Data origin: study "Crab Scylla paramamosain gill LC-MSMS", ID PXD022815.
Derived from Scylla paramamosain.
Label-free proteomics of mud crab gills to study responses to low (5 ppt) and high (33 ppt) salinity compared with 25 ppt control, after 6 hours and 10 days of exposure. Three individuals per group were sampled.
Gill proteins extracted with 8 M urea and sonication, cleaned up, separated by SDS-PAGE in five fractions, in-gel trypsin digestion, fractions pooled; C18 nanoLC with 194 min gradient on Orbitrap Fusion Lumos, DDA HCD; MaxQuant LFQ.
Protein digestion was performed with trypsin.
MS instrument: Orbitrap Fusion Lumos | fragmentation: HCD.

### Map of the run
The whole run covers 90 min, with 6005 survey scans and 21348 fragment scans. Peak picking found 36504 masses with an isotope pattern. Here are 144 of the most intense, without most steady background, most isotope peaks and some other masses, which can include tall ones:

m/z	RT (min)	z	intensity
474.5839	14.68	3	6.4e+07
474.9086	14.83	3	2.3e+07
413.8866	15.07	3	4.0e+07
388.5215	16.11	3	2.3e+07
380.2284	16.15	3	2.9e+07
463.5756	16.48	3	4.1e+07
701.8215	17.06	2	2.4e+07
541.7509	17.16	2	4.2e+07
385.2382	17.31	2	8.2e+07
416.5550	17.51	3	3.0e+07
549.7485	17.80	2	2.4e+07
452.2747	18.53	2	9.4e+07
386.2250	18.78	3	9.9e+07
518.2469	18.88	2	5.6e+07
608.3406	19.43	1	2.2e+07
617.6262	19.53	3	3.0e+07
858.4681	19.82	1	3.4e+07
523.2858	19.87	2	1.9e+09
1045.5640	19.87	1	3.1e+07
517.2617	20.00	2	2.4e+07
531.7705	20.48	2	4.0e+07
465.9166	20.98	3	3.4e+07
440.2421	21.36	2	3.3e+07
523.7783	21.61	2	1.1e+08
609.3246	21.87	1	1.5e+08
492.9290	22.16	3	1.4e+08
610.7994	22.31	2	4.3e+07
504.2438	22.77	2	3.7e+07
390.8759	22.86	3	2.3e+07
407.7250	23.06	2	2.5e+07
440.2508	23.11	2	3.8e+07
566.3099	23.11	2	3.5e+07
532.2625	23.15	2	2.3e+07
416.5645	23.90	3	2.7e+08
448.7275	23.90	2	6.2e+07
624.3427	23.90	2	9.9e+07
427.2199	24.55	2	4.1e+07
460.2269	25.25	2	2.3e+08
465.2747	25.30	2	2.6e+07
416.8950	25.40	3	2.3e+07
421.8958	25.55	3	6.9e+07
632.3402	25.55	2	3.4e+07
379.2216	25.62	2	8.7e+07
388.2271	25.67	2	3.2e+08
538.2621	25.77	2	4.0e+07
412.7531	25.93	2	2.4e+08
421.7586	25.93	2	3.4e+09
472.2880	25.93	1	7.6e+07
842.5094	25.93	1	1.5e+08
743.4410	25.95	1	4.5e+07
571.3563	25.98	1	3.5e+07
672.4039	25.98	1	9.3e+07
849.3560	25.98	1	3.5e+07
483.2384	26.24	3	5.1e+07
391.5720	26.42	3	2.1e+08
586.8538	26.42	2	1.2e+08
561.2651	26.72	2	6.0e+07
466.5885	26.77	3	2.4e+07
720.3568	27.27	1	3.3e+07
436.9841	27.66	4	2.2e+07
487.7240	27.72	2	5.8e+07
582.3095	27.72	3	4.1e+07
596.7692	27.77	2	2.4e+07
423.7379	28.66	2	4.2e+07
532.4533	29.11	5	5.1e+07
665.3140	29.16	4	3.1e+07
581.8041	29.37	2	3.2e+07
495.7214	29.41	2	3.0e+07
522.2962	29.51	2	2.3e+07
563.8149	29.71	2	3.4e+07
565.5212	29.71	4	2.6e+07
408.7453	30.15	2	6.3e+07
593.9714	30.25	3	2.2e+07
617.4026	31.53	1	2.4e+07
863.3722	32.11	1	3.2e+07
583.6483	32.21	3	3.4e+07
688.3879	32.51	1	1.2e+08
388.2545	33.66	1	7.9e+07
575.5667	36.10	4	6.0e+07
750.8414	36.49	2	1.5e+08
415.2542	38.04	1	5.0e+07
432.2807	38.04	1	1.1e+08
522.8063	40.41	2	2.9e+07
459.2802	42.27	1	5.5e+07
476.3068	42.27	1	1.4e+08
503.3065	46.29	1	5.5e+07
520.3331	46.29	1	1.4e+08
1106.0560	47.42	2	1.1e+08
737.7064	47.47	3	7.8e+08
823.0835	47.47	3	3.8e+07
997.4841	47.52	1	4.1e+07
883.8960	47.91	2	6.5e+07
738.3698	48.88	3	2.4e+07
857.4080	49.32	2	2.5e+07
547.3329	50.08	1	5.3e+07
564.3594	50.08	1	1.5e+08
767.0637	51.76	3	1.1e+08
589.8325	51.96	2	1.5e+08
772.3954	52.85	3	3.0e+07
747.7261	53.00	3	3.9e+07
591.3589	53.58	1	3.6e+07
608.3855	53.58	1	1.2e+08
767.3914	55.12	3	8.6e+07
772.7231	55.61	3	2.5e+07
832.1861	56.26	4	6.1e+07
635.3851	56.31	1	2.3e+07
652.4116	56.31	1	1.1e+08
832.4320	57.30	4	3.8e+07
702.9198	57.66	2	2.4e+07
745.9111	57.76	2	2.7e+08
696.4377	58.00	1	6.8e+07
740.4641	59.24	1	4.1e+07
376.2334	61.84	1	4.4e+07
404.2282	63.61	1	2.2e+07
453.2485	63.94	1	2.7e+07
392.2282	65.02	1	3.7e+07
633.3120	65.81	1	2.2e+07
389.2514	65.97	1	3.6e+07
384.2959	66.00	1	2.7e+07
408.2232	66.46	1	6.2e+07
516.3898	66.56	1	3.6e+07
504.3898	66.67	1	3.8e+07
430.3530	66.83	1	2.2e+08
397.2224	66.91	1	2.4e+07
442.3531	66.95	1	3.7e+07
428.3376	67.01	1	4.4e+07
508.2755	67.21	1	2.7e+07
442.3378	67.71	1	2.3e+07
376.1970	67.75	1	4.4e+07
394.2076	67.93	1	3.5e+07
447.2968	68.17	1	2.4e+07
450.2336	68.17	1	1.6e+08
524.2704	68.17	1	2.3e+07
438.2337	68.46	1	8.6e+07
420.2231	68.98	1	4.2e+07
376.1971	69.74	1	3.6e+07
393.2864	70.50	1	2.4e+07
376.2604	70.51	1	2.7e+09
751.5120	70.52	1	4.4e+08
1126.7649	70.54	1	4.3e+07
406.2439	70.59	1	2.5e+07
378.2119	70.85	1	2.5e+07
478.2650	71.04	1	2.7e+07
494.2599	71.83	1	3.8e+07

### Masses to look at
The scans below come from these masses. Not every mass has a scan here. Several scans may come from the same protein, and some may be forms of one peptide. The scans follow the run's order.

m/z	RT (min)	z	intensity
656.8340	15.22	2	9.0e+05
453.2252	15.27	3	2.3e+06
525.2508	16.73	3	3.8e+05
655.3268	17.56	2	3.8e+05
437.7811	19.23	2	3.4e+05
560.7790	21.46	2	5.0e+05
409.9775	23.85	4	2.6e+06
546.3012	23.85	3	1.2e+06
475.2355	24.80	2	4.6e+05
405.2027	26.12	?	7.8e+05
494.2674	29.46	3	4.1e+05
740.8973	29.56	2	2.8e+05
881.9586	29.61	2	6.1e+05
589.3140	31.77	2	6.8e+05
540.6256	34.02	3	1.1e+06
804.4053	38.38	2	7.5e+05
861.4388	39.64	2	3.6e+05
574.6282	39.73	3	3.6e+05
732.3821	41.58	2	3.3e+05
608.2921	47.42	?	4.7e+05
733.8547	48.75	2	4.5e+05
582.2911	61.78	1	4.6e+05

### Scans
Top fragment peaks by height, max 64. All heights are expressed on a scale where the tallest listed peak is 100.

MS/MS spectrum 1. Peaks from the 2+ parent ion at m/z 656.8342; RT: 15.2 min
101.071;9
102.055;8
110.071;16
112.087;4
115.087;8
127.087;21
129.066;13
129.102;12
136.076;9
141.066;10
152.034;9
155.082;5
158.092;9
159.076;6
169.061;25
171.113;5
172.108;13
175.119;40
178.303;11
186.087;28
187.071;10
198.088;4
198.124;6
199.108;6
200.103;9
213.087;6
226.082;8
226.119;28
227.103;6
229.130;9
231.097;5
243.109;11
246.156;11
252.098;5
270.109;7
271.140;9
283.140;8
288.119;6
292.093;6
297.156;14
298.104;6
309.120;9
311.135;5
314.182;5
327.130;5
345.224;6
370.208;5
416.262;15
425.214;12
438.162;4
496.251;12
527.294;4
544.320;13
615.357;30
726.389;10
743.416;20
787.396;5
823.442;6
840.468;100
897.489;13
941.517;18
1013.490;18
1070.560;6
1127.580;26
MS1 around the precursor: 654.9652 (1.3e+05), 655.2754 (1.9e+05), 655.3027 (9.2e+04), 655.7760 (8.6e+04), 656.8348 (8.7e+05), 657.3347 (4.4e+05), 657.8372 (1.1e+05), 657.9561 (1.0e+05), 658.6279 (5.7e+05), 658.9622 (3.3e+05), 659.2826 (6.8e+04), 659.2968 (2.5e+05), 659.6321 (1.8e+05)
Call: GQGETPQAQAVAR
Match confidence: near certain
Source protein: Vinculin (O3P69_016354, A0AAW0TDW0)
Ion assignments: 840.468 [y_8], 175.119 [y_1], 615.357 [y_6], 226.119 [internal PQ], 186.087 [b_2], 1127.580 [y_11], 169.061 [b_2-NH3], 743.416 [y_7], 941.517 [y_9], 416.262 [y_4], 297.156 [internal PQA], 544.320 [y_5], 172.108 [internal QA-CO], 425.214 [internal PQAQ], 496.251 [internal PQAQA], 243.109 [b_3], 246.156 [y_2], 726.389 [y_7-NH3], 187.071 [internal GE], 158.092 [a_2], 271.140 [internal AQA], 101.071 [immonium Q], 229.130 [y_2-NH3], 200.103 [internal QA], 102.055 [immonium E], 226.082 [b_3-NH3], 270.109 [internal GET-H2O], 213.087 [internal ET-H2O], 199.108 [internal TP], 198.124 [internal PQ-CO], 159.076 [internal GE-CO], 823.442 [y_8-NH3], 345.224 [y_3], 1070.560 [y_10], 288.119 [internal GET], 231.097 [internal ET], 370.208 [internal AQAV], 171.113 [internal AV], 112.087 [immonium R-NH3], 527.294 [y_5-NH3]

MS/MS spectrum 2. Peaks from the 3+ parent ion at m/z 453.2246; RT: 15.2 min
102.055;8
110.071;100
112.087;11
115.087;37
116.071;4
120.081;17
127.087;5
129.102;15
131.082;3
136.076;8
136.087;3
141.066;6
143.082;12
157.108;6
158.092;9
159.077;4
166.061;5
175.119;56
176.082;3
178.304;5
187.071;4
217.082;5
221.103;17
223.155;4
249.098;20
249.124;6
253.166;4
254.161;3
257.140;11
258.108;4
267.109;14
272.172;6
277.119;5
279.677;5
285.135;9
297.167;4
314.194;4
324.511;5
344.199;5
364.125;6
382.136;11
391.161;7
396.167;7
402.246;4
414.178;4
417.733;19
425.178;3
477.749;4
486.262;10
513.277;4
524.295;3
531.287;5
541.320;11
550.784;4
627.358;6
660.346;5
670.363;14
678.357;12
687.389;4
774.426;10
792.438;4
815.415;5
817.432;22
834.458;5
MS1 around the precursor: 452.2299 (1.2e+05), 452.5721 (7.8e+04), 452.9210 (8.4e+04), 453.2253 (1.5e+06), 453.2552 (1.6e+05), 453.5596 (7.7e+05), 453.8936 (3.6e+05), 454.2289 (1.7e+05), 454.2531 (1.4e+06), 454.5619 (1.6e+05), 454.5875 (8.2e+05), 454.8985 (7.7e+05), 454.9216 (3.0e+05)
Call: AADEHFENLRR
Match confidence: near certain
Source protein: Vinculin (O3P69_016354, A0AAW0TDW0)
Ion assignments: 110.071 [immonium H], 175.119 [y_1], 115.087 [a_2], 817.432 [y_6-NH3], 249.098 [internal EH-H2O], 417.733 [y_6^2], 120.081 [immonium F], 670.363 [y_5-NH3], 267.109 [internal EH], 143.082 [b_2], 257.140 [internal HF-CO], 541.320 [y_4-NH3], 112.087 [immonium R-NH3], 382.136 [internal DEH], 486.262 [y_7^2], 158.092 [y_1-NH3], 285.135 [internal HF], 102.055 [immonium E], 396.167 [internal EHF-H2O], 391.161 [internal FEN], 364.125 [internal DEH-H2O], 249.124 [internal FE-CO], 157.108 [y_1-H2O], 279.677 [y_4^2], 344.199 [y_5^2], 277.119 [internal FE], 834.458 [y_6], 187.071 [internal AD], 550.784 [y_8^2], 159.077 [internal AD-CO], 258.108 [b_3], 477.749 [y_7-NH3^2], 513.277 [internal ENLR], 314.194 [y_2-NH3], 414.178 [internal EHF], 687.389 [y_5]

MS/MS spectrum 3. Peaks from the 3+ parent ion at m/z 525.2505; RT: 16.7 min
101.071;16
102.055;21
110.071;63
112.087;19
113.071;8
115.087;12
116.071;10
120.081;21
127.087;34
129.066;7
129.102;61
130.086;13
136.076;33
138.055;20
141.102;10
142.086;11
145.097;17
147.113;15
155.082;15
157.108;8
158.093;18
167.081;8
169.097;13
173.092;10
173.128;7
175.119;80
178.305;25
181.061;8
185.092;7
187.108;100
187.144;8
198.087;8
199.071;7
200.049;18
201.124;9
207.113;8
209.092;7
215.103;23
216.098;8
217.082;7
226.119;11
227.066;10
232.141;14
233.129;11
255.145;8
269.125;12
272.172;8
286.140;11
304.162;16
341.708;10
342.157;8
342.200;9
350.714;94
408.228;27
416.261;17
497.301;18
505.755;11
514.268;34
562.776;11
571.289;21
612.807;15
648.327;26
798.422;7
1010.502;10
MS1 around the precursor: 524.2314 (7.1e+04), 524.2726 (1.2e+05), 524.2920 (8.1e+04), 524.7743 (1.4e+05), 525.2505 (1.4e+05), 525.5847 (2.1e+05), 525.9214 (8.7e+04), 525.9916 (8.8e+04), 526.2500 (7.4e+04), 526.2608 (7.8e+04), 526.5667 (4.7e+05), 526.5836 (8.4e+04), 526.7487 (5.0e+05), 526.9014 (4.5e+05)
Call: DVAM(ox)NPDDQRAIGR
Match confidence: near certain
Source protein: Vinculin (O3P69_016354, A0AAW0TDW0)
Ion assignments: 187.108 [a_2], 350.714 [y_6^2], 175.119 [y_1], 514.268 [y_9^2], 408.228 [y_7^2], 215.103 [b_2], 571.289 [y_10^2], 112.087 [immonium R-NH3], 158.093 [y_1-NH3], 416.261 [y_4], 101.071 [immonium Q], 232.141 [y_2], 286.140 [b_3], 562.776 [y_10-NH3^2], 505.755 [y_9-NH3^2], 1010.502 [y_9-NH3], 342.200 [y_6-NH3^2], 157.108 [y_1-H2O], 798.422 [y_7-NH3]

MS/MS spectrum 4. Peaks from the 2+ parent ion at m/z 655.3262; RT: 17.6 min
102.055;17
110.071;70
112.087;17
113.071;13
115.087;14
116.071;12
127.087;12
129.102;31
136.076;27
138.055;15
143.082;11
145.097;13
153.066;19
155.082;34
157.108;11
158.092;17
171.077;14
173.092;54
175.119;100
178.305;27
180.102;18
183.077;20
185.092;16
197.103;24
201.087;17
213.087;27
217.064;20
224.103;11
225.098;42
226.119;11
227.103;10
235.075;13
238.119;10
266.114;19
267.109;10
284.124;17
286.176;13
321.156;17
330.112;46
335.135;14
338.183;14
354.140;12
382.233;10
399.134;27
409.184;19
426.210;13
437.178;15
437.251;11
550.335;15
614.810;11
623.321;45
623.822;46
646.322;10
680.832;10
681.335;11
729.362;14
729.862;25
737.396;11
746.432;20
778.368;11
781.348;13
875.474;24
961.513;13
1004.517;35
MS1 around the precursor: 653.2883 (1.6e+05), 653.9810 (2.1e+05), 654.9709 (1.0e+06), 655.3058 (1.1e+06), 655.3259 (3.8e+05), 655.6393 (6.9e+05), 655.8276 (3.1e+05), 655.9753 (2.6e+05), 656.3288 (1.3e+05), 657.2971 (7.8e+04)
Call: TALM(ox)VAAGSSGSNK
Match confidence: toss-up
Source protein: Vinculin (O3P69_016354, A0AAW0TDW0), if the peptide is right
Ion assignments: 173.092 [b_2], 623.822 [precursor-CH4SO^2+i], 623.321 [precursor-CH4SO^2], 155.082 [b_2-H2O], 129.102 [y_1-H2O], 286.176 [b_3], 145.097 [a_2], 778.368 [y_9], 646.322 [precursor-H2O^2]

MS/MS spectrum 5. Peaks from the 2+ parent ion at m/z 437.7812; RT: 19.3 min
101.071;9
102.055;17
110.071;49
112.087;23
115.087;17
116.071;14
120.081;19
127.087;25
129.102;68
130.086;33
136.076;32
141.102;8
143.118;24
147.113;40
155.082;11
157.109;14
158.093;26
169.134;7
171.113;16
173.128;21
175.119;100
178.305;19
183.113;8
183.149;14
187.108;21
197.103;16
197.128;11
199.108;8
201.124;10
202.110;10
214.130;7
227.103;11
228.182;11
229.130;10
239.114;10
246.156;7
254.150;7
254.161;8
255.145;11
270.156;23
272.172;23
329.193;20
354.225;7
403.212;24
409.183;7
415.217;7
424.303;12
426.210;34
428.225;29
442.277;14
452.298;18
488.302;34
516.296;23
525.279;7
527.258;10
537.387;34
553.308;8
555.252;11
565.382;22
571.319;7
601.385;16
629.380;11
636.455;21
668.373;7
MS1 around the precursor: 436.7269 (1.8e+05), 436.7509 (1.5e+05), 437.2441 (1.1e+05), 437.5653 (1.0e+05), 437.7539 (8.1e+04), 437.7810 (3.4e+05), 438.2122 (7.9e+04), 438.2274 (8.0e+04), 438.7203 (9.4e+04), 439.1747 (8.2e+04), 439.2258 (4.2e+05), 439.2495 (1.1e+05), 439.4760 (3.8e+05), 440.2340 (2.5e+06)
Call: RVM(ox)LLVK
Match confidence: very likely
Source protein: 6-phosphogluconate dehydrogenase, decarboxylating (O3P69_002561, A0AAW0UMH9)
Ion assignments: 129.102 [y_1-H2O], 147.113 [y_1], 488.302 [a_4], 130.086 [y_1-NH3], 403.212 [b_3], 112.087 [immonium R-NH3], 516.296 [b_4], 565.382 [b_5-CH4SO], 452.298 [b_4-CH4SO], 601.385 [a_5], 629.380 [b_5], 228.182 [a_2]

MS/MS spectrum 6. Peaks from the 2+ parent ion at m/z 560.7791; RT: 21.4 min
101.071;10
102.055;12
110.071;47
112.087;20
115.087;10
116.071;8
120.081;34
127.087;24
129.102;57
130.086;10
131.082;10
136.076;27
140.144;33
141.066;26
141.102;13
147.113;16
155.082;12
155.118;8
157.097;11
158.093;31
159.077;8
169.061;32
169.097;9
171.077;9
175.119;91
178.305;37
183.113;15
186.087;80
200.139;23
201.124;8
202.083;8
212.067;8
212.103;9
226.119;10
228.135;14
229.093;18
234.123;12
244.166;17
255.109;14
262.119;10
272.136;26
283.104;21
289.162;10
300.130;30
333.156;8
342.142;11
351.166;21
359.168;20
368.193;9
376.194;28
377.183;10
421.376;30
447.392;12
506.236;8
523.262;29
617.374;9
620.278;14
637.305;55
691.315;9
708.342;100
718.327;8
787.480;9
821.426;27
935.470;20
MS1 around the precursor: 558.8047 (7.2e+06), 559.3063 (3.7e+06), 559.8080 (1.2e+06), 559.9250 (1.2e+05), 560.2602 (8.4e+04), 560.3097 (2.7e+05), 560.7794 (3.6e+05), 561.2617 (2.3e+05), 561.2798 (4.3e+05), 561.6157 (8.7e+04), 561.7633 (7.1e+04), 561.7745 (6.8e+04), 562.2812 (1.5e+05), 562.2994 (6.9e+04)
Call: ANNLANFSNR
Match confidence: near certain
Source protein: Vinculin (O3P69_016354, A0AAW0TDW0)
Ion assignments: 708.342 [y_6], 175.119 [y_1], 186.087 [b_2], 637.305 [y_5], 120.081 [immonium F], 169.061 [b_2-NH3], 158.093 [a_2], 300.130 [b_3], 523.262 [y_4], 376.194 [y_3], 821.426 [y_7], 272.136 [a_3], 200.139 [internal NL-CO], 283.104 [b_3-NH3], 359.168 [y_3-NH3], 112.087 [immonium R-NH3], 935.470 [y_8], 229.093 [internal NN], 620.278 [y_5-NH3], 228.135 [internal NL], 234.123 [internal NF-CO], 289.162 [y_2], 262.119 [internal NF], 691.315 [y_6-NH3], 506.236 [y_4-NH3], 202.083 [internal SN], 333.156 [internal ANF]

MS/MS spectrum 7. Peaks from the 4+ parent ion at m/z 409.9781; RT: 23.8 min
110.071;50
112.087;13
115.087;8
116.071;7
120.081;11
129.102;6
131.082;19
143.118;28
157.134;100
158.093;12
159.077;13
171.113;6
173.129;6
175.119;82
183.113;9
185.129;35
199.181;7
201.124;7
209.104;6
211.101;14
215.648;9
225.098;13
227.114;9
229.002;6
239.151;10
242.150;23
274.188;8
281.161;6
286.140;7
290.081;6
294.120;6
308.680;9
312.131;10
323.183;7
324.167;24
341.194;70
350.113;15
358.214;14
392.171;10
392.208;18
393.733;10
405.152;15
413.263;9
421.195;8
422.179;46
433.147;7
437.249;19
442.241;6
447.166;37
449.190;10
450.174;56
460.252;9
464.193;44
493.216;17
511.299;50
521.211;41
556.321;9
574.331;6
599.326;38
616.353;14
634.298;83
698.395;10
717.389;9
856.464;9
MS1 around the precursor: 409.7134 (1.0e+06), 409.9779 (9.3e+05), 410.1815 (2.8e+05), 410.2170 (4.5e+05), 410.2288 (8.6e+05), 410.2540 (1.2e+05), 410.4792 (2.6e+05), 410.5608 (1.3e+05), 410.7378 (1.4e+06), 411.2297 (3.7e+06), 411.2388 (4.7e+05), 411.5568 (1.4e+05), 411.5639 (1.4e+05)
Call: QSNHALLSAVGEVRR
Match confidence: very likely
Source protein: Vinculin (O3P69_016354, A0AAW0TDW0)
Ion assignments: 634.298 [b_6-NH3], 175.119 [y_1], 450.174 [b_4-NH3], 110.071 [immonium H], 521.211 [b_5-NH3], 599.326 [y_5-NH3], 437.249 [y_8^2], 616.353 [y_5], 358.214 [y_6^2], 112.087 [immonium R-NH3], 225.098 [b_4-H2O^2], 158.093 [y_1-NH3], 312.131 [b_3-H2O], 449.190 [b_4-H2O], 393.733 [y_7^2], 698.395 [y_6-NH3], 413.263 [y_3-NH3], 215.648 [y_3^2], 308.680 [y_5^2], 856.464 [y_8-NH3], 286.140 [internal VGE], 442.241 [internal GEVR]

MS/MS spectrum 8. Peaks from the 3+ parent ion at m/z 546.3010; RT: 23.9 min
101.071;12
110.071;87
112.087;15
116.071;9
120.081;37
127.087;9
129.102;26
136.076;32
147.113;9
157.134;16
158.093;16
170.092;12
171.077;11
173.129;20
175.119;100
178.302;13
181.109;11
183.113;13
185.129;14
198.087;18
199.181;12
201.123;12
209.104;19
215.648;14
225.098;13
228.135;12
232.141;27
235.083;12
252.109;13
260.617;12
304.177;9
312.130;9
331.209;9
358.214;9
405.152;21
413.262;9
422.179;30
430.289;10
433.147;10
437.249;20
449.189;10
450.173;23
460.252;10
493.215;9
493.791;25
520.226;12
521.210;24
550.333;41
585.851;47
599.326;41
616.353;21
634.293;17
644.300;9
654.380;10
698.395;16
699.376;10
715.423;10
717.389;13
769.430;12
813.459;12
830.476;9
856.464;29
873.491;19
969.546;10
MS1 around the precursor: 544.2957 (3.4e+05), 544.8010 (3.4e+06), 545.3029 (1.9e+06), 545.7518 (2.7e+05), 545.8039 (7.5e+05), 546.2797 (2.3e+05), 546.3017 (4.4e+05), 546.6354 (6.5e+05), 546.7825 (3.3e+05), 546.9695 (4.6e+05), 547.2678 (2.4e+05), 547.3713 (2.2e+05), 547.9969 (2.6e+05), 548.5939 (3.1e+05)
The same neutral mass as scan 7, in a different charge state and at about the same time. Recurring here: scan 7's y_1, y_3^2, y_5, y_6^2 and y_8^2.
Call: QSNHALLSAVGEVRR
Match confidence: near certain
Source protein: Vinculin (O3P69_016354, A0AAW0TDW0)
Ion assignments: 175.119 [y_1], 110.071 [immonium H], 585.851 [y_11^2], 550.333 [y_10^2], 599.326 [y_5-NH3], 856.464 [y_8-NH3], 493.791 [y_9^2], 521.210 [b_5-NH3], 450.173 [b_4-NH3], 616.353 [y_5], 173.129 [internal LS-CO], 437.249 [y_8^2], 873.491 [y_8], 209.104 [internal HA], 198.087 [b_2-H2O], 634.293 [b_6-NH3], 157.134 [internal AL-CO], 698.395 [y_6-NH3], 158.093 [y_1-NH3], 112.087 [immonium R-NH3], 215.648 [y_3^2], 185.129 [internal AL], 225.098 [b_4-H2O^2], 183.113 [internal LS-H2O], 252.109 [internal NH], 201.123 [internal LS], 260.617 [b_5-H2O^2], 101.071 [a_1], 520.226 [b_5-H2O], 228.135 [internal AVG], 769.430 [y_7-NH3], 181.109 [internal HA-CO], 969.546 [y_9-NH3], 430.289 [y_3], 449.189 [b_4-H2O], 715.423 [y_6], 654.380 [y_12^2], 312.130 [b_3-H2O], 413.262 [y_3-NH3], 358.214 [y_6^2]

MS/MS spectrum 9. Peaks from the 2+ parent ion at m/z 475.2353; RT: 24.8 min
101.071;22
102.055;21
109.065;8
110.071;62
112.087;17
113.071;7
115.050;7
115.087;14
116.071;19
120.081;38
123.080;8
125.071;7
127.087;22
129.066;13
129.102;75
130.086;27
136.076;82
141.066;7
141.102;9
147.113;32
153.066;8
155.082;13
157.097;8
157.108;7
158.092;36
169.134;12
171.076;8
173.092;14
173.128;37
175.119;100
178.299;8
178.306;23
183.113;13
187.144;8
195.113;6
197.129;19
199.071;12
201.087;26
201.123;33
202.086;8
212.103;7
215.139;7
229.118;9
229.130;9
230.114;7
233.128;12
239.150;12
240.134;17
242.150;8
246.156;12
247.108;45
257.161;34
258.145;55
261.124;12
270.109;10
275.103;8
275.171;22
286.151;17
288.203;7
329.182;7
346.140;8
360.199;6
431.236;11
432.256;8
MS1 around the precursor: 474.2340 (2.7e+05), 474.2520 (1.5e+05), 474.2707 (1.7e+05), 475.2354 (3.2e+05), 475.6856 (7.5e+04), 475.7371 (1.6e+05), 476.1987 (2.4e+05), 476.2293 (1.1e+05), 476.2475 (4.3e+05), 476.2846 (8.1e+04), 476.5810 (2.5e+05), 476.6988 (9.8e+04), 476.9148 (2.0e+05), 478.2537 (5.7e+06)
Call: (pyro)-QYAESIQK
Match confidence: long shot
Source protein: Vinculin (O3P69_016354, A0AAW0TDW0), if the peptide is right
Ion assignments: 136.076 [immonium Y], 129.102 [y_1-H2O], 258.145 [y_2-NH3], 247.108 [a_2], 257.161 [y_2-H2O], 147.113 [y_1], 130.086 [y_1-NH3], 101.071 [immonium Q], 275.171 [y_2], 102.055 [immonium E], 275.103 [b_2], 346.140 [b_3], 329.182 [y_6-H2O^2]

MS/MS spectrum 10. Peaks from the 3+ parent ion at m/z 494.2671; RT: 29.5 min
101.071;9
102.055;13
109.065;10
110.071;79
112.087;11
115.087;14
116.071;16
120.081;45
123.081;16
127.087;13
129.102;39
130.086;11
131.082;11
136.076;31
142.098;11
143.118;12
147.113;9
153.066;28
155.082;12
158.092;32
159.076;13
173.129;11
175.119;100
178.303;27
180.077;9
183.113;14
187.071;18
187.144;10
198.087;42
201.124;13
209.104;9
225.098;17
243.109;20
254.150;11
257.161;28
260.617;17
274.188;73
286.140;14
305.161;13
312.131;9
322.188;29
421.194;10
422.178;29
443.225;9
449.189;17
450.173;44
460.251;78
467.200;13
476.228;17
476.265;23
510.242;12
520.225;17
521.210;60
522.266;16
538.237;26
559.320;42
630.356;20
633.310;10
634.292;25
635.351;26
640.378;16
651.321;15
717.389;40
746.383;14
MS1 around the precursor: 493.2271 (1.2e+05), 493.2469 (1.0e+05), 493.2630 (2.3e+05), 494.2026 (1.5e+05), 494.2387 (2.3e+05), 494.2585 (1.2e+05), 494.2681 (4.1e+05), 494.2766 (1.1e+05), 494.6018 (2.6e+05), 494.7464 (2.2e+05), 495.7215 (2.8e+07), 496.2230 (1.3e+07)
Relative to scan 8, this peptide measures about 156.10 Da lighter. Recurring here: scan 8's y_1. Shifted by that mass: that scan's y_3 to 274.188 (y_2 here), y_5 to 460.251 (y_4 here), y_6 to 559.320 (y_5 here), y_8 to 717.389 (y_7 here).
Call: QSNHALLSAVGEVR
Match confidence: near certain
Source protein: Vinculin (O3P69_016354, A0AAW0TDW0)
Ion assignments: 175.119 [y_1], 110.071 [immonium H], 460.251 [y_4], 274.188 [y_2], 521.210 [b_5-NH3], 450.173 [b_4-NH3], 559.320 [y_5], 198.087 [b_2-H2O], 717.389 [y_7], 158.092 [y_1-NH3], 322.188 [internal HAL], 257.161 [y_2-NH3], 538.237 [b_5], 634.292 [b_6-NH3], 630.356 [y_6], 187.071 [internal GE], 520.225 [b_5-H2O], 449.189 [b_4-H2O], 225.098 [b_4-H2O^2], 260.617 [b_5-H2O^2], 651.321 [b_6], 183.113 [internal LS-H2O], 286.140 [internal VGE], 159.076 [internal SA], 201.124 [internal LS], 467.200 [b_4], 102.055 [immonium E], 510.242 [a_5], 112.087 [immonium R-NH3], 131.082 [internal SA-CO], 173.129 [internal LS-CO], 633.310 [b_6-H2O], 312.131 [b_3-H2O], 209.104 [internal HA], 443.225 [y_4-NH3], 101.071 [a_1]

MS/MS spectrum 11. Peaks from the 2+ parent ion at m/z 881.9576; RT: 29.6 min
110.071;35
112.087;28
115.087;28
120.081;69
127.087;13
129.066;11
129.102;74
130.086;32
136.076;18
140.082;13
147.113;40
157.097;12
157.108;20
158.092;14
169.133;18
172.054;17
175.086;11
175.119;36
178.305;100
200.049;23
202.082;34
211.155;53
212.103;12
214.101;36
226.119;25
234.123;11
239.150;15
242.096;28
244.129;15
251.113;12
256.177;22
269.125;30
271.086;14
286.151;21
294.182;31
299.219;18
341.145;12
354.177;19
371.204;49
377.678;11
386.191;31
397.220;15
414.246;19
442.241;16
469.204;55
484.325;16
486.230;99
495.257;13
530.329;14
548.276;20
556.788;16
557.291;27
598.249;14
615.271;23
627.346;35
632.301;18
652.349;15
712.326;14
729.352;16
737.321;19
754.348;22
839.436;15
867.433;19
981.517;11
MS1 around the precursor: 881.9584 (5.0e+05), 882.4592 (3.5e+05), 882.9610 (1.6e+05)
Call: RVDAEAIKDDIFSQR
Match confidence: toss-up
Source protein: protein acetyllysine N-acetyltransferase (O3P69_008707, A0AAW0SN38), if the peptide is right
Ion assignments: 120.081 [immonium F], 371.204 [b_3], 175.119 [y_1], 112.087 [immonium R-NH3], 256.177 [b_2], 286.151 [y_2-NH3], 548.276 [b_10-H2O^2], 157.108 [y_1-H2O], 354.177 [b_3-NH3], 414.246 [a_4], 442.241 [b_4], 239.150 [b_2-NH3], 158.092 [y_1-NH3]

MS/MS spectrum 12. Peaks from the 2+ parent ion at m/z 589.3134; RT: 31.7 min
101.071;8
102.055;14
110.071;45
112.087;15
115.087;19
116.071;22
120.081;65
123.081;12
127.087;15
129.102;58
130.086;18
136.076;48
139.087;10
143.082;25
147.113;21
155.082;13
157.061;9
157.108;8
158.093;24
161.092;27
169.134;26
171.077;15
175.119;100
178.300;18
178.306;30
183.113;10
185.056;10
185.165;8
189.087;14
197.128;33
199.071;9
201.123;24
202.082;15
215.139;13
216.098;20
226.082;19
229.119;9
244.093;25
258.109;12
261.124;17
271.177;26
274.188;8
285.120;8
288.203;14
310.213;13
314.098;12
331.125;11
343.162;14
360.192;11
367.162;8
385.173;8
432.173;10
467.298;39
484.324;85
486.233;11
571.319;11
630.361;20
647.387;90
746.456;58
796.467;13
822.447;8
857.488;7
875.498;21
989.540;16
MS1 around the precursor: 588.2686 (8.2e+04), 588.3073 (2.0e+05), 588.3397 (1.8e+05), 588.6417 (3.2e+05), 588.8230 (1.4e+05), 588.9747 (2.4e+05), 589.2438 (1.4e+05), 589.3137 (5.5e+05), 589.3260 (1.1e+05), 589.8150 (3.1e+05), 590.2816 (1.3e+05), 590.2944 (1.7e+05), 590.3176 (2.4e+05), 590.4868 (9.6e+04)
Call: TSNEVYPVLR
Match confidence: near certain
Source protein: FAS1 domain-containing protein (O3P69_007594, A0AAW0V1C4)
Ion assignments: 175.119 [y_1], 647.387 [y_5], 484.324 [y_4], 746.456 [y_6], 136.076 [immonium Y], 467.298 [y_4-NH3], 197.128 [internal PV], 161.092 [a_2], 271.177 [y_2-NH3], 169.134 [internal PV-CO], 244.093 [internal NE], 158.093 [y_1-NH3], 201.123 [internal EV-CO], 875.498 [y_7], 630.361 [y_5-NH3], 216.098 [internal NE-CO], 226.082 [internal NE-H2O], 261.124 [internal YP], 989.540 [y_8], 171.077 [b_2-H2O], 202.082 [internal SN], 112.087 [immonium R-NH3], 288.203 [y_2], 343.162 [internal NEV], 102.055 [immonium E], 189.087 [b_2], 310.213 [internal PVL], 360.192 [internal VYP], 331.125 [internal SNE], 432.173 [b_4], 229.119 [internal EV], 285.120 [b_3-H2O], 157.108 [y_1-H2O], 857.488 [y_7-H2O]

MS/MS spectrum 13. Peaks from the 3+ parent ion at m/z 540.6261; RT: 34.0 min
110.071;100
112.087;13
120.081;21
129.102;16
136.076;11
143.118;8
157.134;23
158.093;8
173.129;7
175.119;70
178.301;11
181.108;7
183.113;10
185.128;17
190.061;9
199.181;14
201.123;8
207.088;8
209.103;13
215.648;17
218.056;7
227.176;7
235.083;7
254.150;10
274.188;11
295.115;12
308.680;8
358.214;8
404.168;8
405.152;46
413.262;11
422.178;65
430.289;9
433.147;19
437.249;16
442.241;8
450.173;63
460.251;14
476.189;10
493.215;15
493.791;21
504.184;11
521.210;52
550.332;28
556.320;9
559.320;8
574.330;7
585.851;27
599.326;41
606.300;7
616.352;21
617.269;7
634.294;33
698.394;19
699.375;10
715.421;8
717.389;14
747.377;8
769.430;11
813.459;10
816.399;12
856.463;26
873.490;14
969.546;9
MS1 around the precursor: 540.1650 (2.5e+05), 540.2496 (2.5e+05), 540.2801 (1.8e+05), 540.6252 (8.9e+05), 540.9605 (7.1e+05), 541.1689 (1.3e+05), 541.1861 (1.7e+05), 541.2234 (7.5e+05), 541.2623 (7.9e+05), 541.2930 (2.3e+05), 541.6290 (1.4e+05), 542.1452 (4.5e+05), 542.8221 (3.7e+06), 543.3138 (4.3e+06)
Compared with scan 8, the neutral mass is about 17.02 Da lighter. Recurring here: that scan's y_5, y_6, y_6^2, y_8, y_8^2, y_9^2, y_10^2 and y_11^2.
Call: (pyro)-QSNHALLSAVGEVRR
Match confidence: near certain
Source protein: Vinculin (O3P69_016354, A0AAW0TDW0)
Ion assignments: 110.071 [immonium H], 175.119 [y_1], 422.178 [a_4], 450.173 [b_4], 521.210 [b_5], 599.326 [y_5-NH3], 634.294 [b_6], 550.332 [y_10^2], 585.851 [y_11^2], 856.463 [y_8-NH3], 157.134 [internal AL-CO], 493.791 [y_9^2], 616.352 [y_5], 433.147 [b_4-NH3], 698.394 [y_6-NH3], 215.648 [y_3^2], 185.128 [internal AL], 437.249 [y_8^2], 493.215 [a_5], 199.181 [internal LL-CO], 873.490 [y_8], 209.103 [internal HA], 112.087 [immonium R-NH3], 816.399 [b_8-H2O], 504.184 [b_5-NH3], 413.262 [y_3-NH3], 769.430 [y_7-NH3], 183.113 [internal LS-H2O], 430.289 [y_3], 969.546 [y_9-NH3], 442.241 [internal GEVR], 201.123 [internal LS], 158.093 [y_1-NH3], 747.377 [b_7], 308.680 [y_5^2], 715.421 [y_6], 358.214 [y_6^2], 606.300 [a_6], 227.176 [internal LL], 617.269 [b_6-NH3], 173.129 [internal LS-CO], 181.108 [internal HA-CO]

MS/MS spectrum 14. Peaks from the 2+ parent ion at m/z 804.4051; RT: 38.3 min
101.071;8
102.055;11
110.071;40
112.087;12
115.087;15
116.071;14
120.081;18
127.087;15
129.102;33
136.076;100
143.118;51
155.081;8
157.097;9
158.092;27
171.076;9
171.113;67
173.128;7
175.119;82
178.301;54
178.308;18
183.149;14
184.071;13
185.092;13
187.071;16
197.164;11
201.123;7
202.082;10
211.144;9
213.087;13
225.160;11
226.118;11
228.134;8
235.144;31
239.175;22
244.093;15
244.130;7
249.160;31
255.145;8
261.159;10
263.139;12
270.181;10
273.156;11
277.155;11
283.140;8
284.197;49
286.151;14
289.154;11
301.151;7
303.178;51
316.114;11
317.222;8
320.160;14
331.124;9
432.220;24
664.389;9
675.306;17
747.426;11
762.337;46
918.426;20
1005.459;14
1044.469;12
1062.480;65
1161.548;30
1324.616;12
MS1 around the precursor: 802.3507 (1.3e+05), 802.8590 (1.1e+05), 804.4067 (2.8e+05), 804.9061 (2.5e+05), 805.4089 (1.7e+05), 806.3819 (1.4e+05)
Call: GLLYVGSGVSGGEEGAR
Match confidence: near certain
Source protein: 6-phosphogluconate dehydrogenase, decarboxylating (O3P69_002561, A0AAW0UMH9)
Ion assignments: 136.076 [immonium Y], 175.119 [y_1], 171.113 [b_2], 1062.480 [y_12], 143.118 [a_2], 303.178 [y_3], 284.197 [b_3], 762.337 [y_8], 129.102 [internal VG-CO], 235.144 [internal YV-CO], 249.160 [internal LY-CO], 1161.548 [y_13], 158.092 [y_1-NH3], 432.220 [y_4], 918.426 [y_10], 675.306 [y_7], 187.071 [internal GE], 244.093 [internal GGE], 1005.459 [y_11], 286.151 [y_3-NH3], 320.160 [internal YVG], 184.071 [internal GSG-H2O], 1324.616 [y_14], 1044.469 [y_12-H2O], 263.139 [internal YV], 112.087 [immonium R-NH3], 277.155 [internal LY], 316.114 [internal GEE], 226.118 [internal VGS-H2O], 102.055 [immonium E], 202.082 [internal GSG], 157.097 [internal VG], 331.124 [internal SGGE], 301.151 [internal VGSG], 244.130 [internal VGS]

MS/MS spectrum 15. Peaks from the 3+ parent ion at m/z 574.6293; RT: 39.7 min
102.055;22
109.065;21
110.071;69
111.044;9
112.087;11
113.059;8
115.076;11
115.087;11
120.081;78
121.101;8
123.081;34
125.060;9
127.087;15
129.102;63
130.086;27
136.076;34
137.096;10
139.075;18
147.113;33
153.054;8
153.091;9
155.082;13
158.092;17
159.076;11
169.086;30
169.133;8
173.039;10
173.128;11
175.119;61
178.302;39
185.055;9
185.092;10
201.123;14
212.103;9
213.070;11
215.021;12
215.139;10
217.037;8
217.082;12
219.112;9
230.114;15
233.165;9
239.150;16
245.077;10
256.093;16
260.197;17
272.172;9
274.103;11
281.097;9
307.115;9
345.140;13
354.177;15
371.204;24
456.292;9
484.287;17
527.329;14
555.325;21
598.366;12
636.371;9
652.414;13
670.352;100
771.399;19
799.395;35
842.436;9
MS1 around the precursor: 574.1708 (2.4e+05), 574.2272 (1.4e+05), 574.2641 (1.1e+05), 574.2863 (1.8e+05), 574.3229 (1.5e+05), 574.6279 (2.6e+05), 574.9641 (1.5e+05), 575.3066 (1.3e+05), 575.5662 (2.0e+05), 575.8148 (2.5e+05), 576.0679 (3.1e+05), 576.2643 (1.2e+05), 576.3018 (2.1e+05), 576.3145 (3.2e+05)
Call: VRDLADEATDSAAFIK
Match confidence: near certain
Source protein: Vinculin (O3P69_016354, A0AAW0TDW0)
Ion assignments: 670.352 [b_6], 120.081 [b_2-NH3^2], 129.102 [y_1-H2O], 799.395 [b_7], 147.113 [y_1], 130.086 [y_1-NH3], 371.204 [b_3], 102.055 [immonium E], 555.325 [b_5], 771.399 [a_7], 260.197 [y_2], 484.287 [b_4], 256.093 [internal DSA-H2O], 239.150 [b_2-NH3], 354.177 [b_3-NH3], 230.114 [internal SAA], 527.329 [a_5], 345.140 [internal DSAA], 274.103 [internal DSA], 112.087 [immonium R-NH3], 212.103 [internal SAA-H2O], 636.371 [y_6], 456.292 [a_4]

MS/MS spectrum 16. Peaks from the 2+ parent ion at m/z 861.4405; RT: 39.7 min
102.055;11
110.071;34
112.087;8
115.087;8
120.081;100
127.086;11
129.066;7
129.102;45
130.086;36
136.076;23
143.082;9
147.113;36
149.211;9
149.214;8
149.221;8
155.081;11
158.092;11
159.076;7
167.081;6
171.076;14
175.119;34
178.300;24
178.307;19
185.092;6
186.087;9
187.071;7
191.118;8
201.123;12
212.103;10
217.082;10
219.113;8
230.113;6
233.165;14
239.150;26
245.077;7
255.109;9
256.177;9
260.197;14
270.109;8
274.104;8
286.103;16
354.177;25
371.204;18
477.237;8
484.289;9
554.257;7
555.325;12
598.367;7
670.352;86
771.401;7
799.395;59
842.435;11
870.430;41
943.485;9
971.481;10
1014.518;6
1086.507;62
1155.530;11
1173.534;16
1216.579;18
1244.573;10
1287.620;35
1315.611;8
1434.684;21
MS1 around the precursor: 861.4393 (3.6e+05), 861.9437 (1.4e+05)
The same neutral mass as scan 15, at another charge and at about the same time. Recurring here: that scan's b_3, b_4, b_5, b_6, b_7, y_1 and y_2.
Call: VRDLADEATDSAAFIK
Match confidence: near certain
Source protein: Vinculin (O3P69_016354, A0AAW0TDW0)
Ion assignments: 120.081 [immonium F], 670.352 [b_6], 1086.507 [b_10], 799.395 [b_7], 129.102 [y_1-H2O], 870.430 [b_8], 147.113 [y_1], 130.086 [y_1-NH3], 1287.620 [a_13], 239.150 [b_2-NH3], 354.177 [b_3-NH3], 1216.579 [a_12], 371.204 [b_3], 1173.534 [b_11], 260.197 [y_2], 555.325 [b_5], 1155.530 [b_11-H2O], 102.055 [immonium E], 842.435 [a_8], 971.481 [b_9], 212.103 [internal SAA-H2O], 1244.573 [b_12], 217.082 [internal TD], 256.177 [b_2], 484.289 [b_4], 943.485 [a_9], 143.082 [internal AA], 477.237 [b_9-H2O^2], 112.087 [immonium R-NH3], 274.104 [internal DSA], 115.087 [internal AA-CO], 191.118 [internal AF-CO], 1315.611 [b_13], 219.113 [internal AF], 159.076 [internal SA], 187.071 [internal AD], 771.401 [a_7], 245.077 [internal DE], 230.113 [internal SAA]

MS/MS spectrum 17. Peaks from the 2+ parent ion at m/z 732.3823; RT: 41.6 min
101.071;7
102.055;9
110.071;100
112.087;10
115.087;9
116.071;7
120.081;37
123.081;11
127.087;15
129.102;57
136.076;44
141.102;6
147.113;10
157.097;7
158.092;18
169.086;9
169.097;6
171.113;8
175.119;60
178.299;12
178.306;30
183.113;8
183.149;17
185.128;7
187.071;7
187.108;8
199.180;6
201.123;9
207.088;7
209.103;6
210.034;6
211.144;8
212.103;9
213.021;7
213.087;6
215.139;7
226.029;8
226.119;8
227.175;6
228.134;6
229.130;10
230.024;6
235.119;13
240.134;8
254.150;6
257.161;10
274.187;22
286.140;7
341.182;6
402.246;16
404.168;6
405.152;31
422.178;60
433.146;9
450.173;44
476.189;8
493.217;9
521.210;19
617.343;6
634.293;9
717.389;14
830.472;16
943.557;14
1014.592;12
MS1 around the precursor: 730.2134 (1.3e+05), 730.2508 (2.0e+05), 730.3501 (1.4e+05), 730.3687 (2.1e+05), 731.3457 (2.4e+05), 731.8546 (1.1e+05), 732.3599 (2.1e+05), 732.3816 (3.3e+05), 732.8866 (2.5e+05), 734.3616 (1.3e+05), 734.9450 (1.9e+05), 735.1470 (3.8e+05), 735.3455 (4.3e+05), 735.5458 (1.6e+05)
Relative to scan 10, this peptide measures about 17.03 Da lighter. Shared peaks include scan 10's y_1, y_2 and y_7. Shifted by that mass: scan 10's b_4 to 450.173, b_5 to 521.210, b_6 to 634.293.
Call: (pyro)-QSNHALLSAVGEVR
Match confidence: very likely
Source protein: Vinculin (O3P69_016354, A0AAW0TDW0)
Ion assignments: 110.071 [immonium H], 175.119 [y_1], 422.178 [a_4], 450.173 [b_4], 274.187 [y_2], 521.210 [b_5], 158.092 [y_1-NH3], 830.472 [y_8], 943.557 [y_9], 717.389 [y_7], 1014.592 [y_10], 112.087 [immonium R-NH3], 257.161 [y_2-NH3], 102.055 [immonium E], 433.146 [b_4-NH3], 493.217 [a_5], 634.293 [b_6], 286.140 [internal VGE], 101.071 [immonium Q], 228.134 [internal AVG]

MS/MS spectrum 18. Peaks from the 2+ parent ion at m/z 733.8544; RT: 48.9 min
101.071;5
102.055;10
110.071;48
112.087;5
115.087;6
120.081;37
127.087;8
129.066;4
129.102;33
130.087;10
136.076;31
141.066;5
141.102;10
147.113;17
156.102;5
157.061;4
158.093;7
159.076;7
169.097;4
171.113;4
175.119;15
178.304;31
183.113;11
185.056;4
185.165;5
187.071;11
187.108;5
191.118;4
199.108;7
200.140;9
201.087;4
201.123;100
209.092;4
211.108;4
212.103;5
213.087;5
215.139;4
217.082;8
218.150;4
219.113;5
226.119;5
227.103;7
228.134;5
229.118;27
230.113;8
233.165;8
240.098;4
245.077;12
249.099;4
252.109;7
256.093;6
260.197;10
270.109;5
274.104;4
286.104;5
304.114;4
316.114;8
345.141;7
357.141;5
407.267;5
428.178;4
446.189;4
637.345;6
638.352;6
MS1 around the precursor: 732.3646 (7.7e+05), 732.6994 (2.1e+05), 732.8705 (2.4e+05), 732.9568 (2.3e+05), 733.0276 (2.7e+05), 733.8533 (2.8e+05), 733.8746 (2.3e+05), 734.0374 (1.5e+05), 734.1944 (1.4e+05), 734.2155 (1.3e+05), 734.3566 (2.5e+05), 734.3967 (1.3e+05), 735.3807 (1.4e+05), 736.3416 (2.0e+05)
Compared with scan 15, this peptide measures about 255.17 Da lighter. Recurring here: scan 15's y_1 and y_2. Shifted by that mass: that scan's b_4 to 229.118 (b_2 here).
Call: DLADEATDSAAFIK
Match confidence: very likely
Source protein: Vinculin (O3P69_016354, A0AAW0TDW0)
Ion assignments: 201.123 [a_2], 120.081 [immonium F], 129.102 [y_1-H2O], 229.118 [b_2], 147.113 [y_1], 102.055 [immonium E], 130.087 [y_1-NH3], 260.197 [y_2], 230.113 [internal SAA], 316.114 [internal ADE], 345.141 [internal DSAA], 256.093 [internal DSA-H2O], 212.103 [internal SAA-H2O], 286.104 [internal TDS-H2O], 407.267 [y_3], 274.104 [internal DSA], 304.114 [internal TDS], 211.108 [b_2-H2O]

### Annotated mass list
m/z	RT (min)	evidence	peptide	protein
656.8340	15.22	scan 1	GQGETPQAQAVAR	Vinculin (A0AAW0TDW0)
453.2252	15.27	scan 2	AADEHFENLRR	Vinculin (A0AAW0TDW0)
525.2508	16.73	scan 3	DVAM(ox)NPDDQRAIGR	Vinculin (A0AAW0TDW0)
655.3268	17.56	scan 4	TALM(ox)VAAGSSGSNK (uncertain)	Vinculin (A0AAW0TDW0), if the peptide is right
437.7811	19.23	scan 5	RVM(ox)LLVK	6-phosphogluconate dehydrogenase, decarboxylating (A0AAW0UMH9)
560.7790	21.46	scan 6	ANNLANFSNR	Vinculin (A0AAW0TDW0)
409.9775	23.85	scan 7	QSNHALLSAVGEVRR	Vinculin (A0AAW0TDW0)
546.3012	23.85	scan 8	QSNHALLSAVGEVRR	Vinculin (A0AAW0TDW0)
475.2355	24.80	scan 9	(pyro)-QYAESIQK (only a guess)	Vinculin (A0AAW0TDW0), if the peptide is right
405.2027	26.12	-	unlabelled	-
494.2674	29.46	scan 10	QSNHALLSAVGEVR	Vinculin (A0AAW0TDW0)
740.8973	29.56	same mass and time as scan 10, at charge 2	QSNHALLSAVGEVR	Vinculin (A0AAW0TDW0)
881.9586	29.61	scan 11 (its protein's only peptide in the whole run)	RVDAEAIKDDIFSQR (only a guess)	protein acetyllysine N-acetyltransferase (A0AAW0SN38), if the peptide is right (rests on one peptide)
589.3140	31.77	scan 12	TSNEVYPVLR	FAS1 domain-containing protein (A0AAW0V1C4)
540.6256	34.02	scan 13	(pyro)-QSNHALLSAVGEVRR	Vinculin (A0AAW0TDW0)
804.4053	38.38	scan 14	GLLYVGSGVSGGEEGAR	6-phosphogluconate dehydrogenase, decarboxylating (A0AAW0UMH9)
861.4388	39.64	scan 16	VRDLADEATDSAAFIK	Vinculin (A0AAW0TDW0)
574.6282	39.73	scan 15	VRDLADEATDSAAFIK	Vinculin (A0AAW0TDW0)
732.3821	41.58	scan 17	(pyro)-QSNHALLSAVGEVR	Vinculin (A0AAW0TDW0)
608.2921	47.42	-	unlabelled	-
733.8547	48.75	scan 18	DLADEATDSAAFIK	Vinculin (A0AAW0TDW0)
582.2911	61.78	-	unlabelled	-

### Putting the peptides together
- Scans 1, 2, 3, 6, 7, 8, 10, 13, 15, 16, 17 and 18: 8 peptides of Vinculin (O3P69_016354, A0AAW0TDW0). These scans cover residues 454-466, 522-531, 583-593, 602-617, 696-709 and 712-726 of its 1075 residues. Scans 4 and 9 may belong here too.
- Scans 5 and 14: 2 peptides of 6-phosphogluconate dehydrogenase, decarboxylating (O3P69_002561, A0AAW0UMH9). These scans cover residues 72-78 and 122-138 of its 484 residues.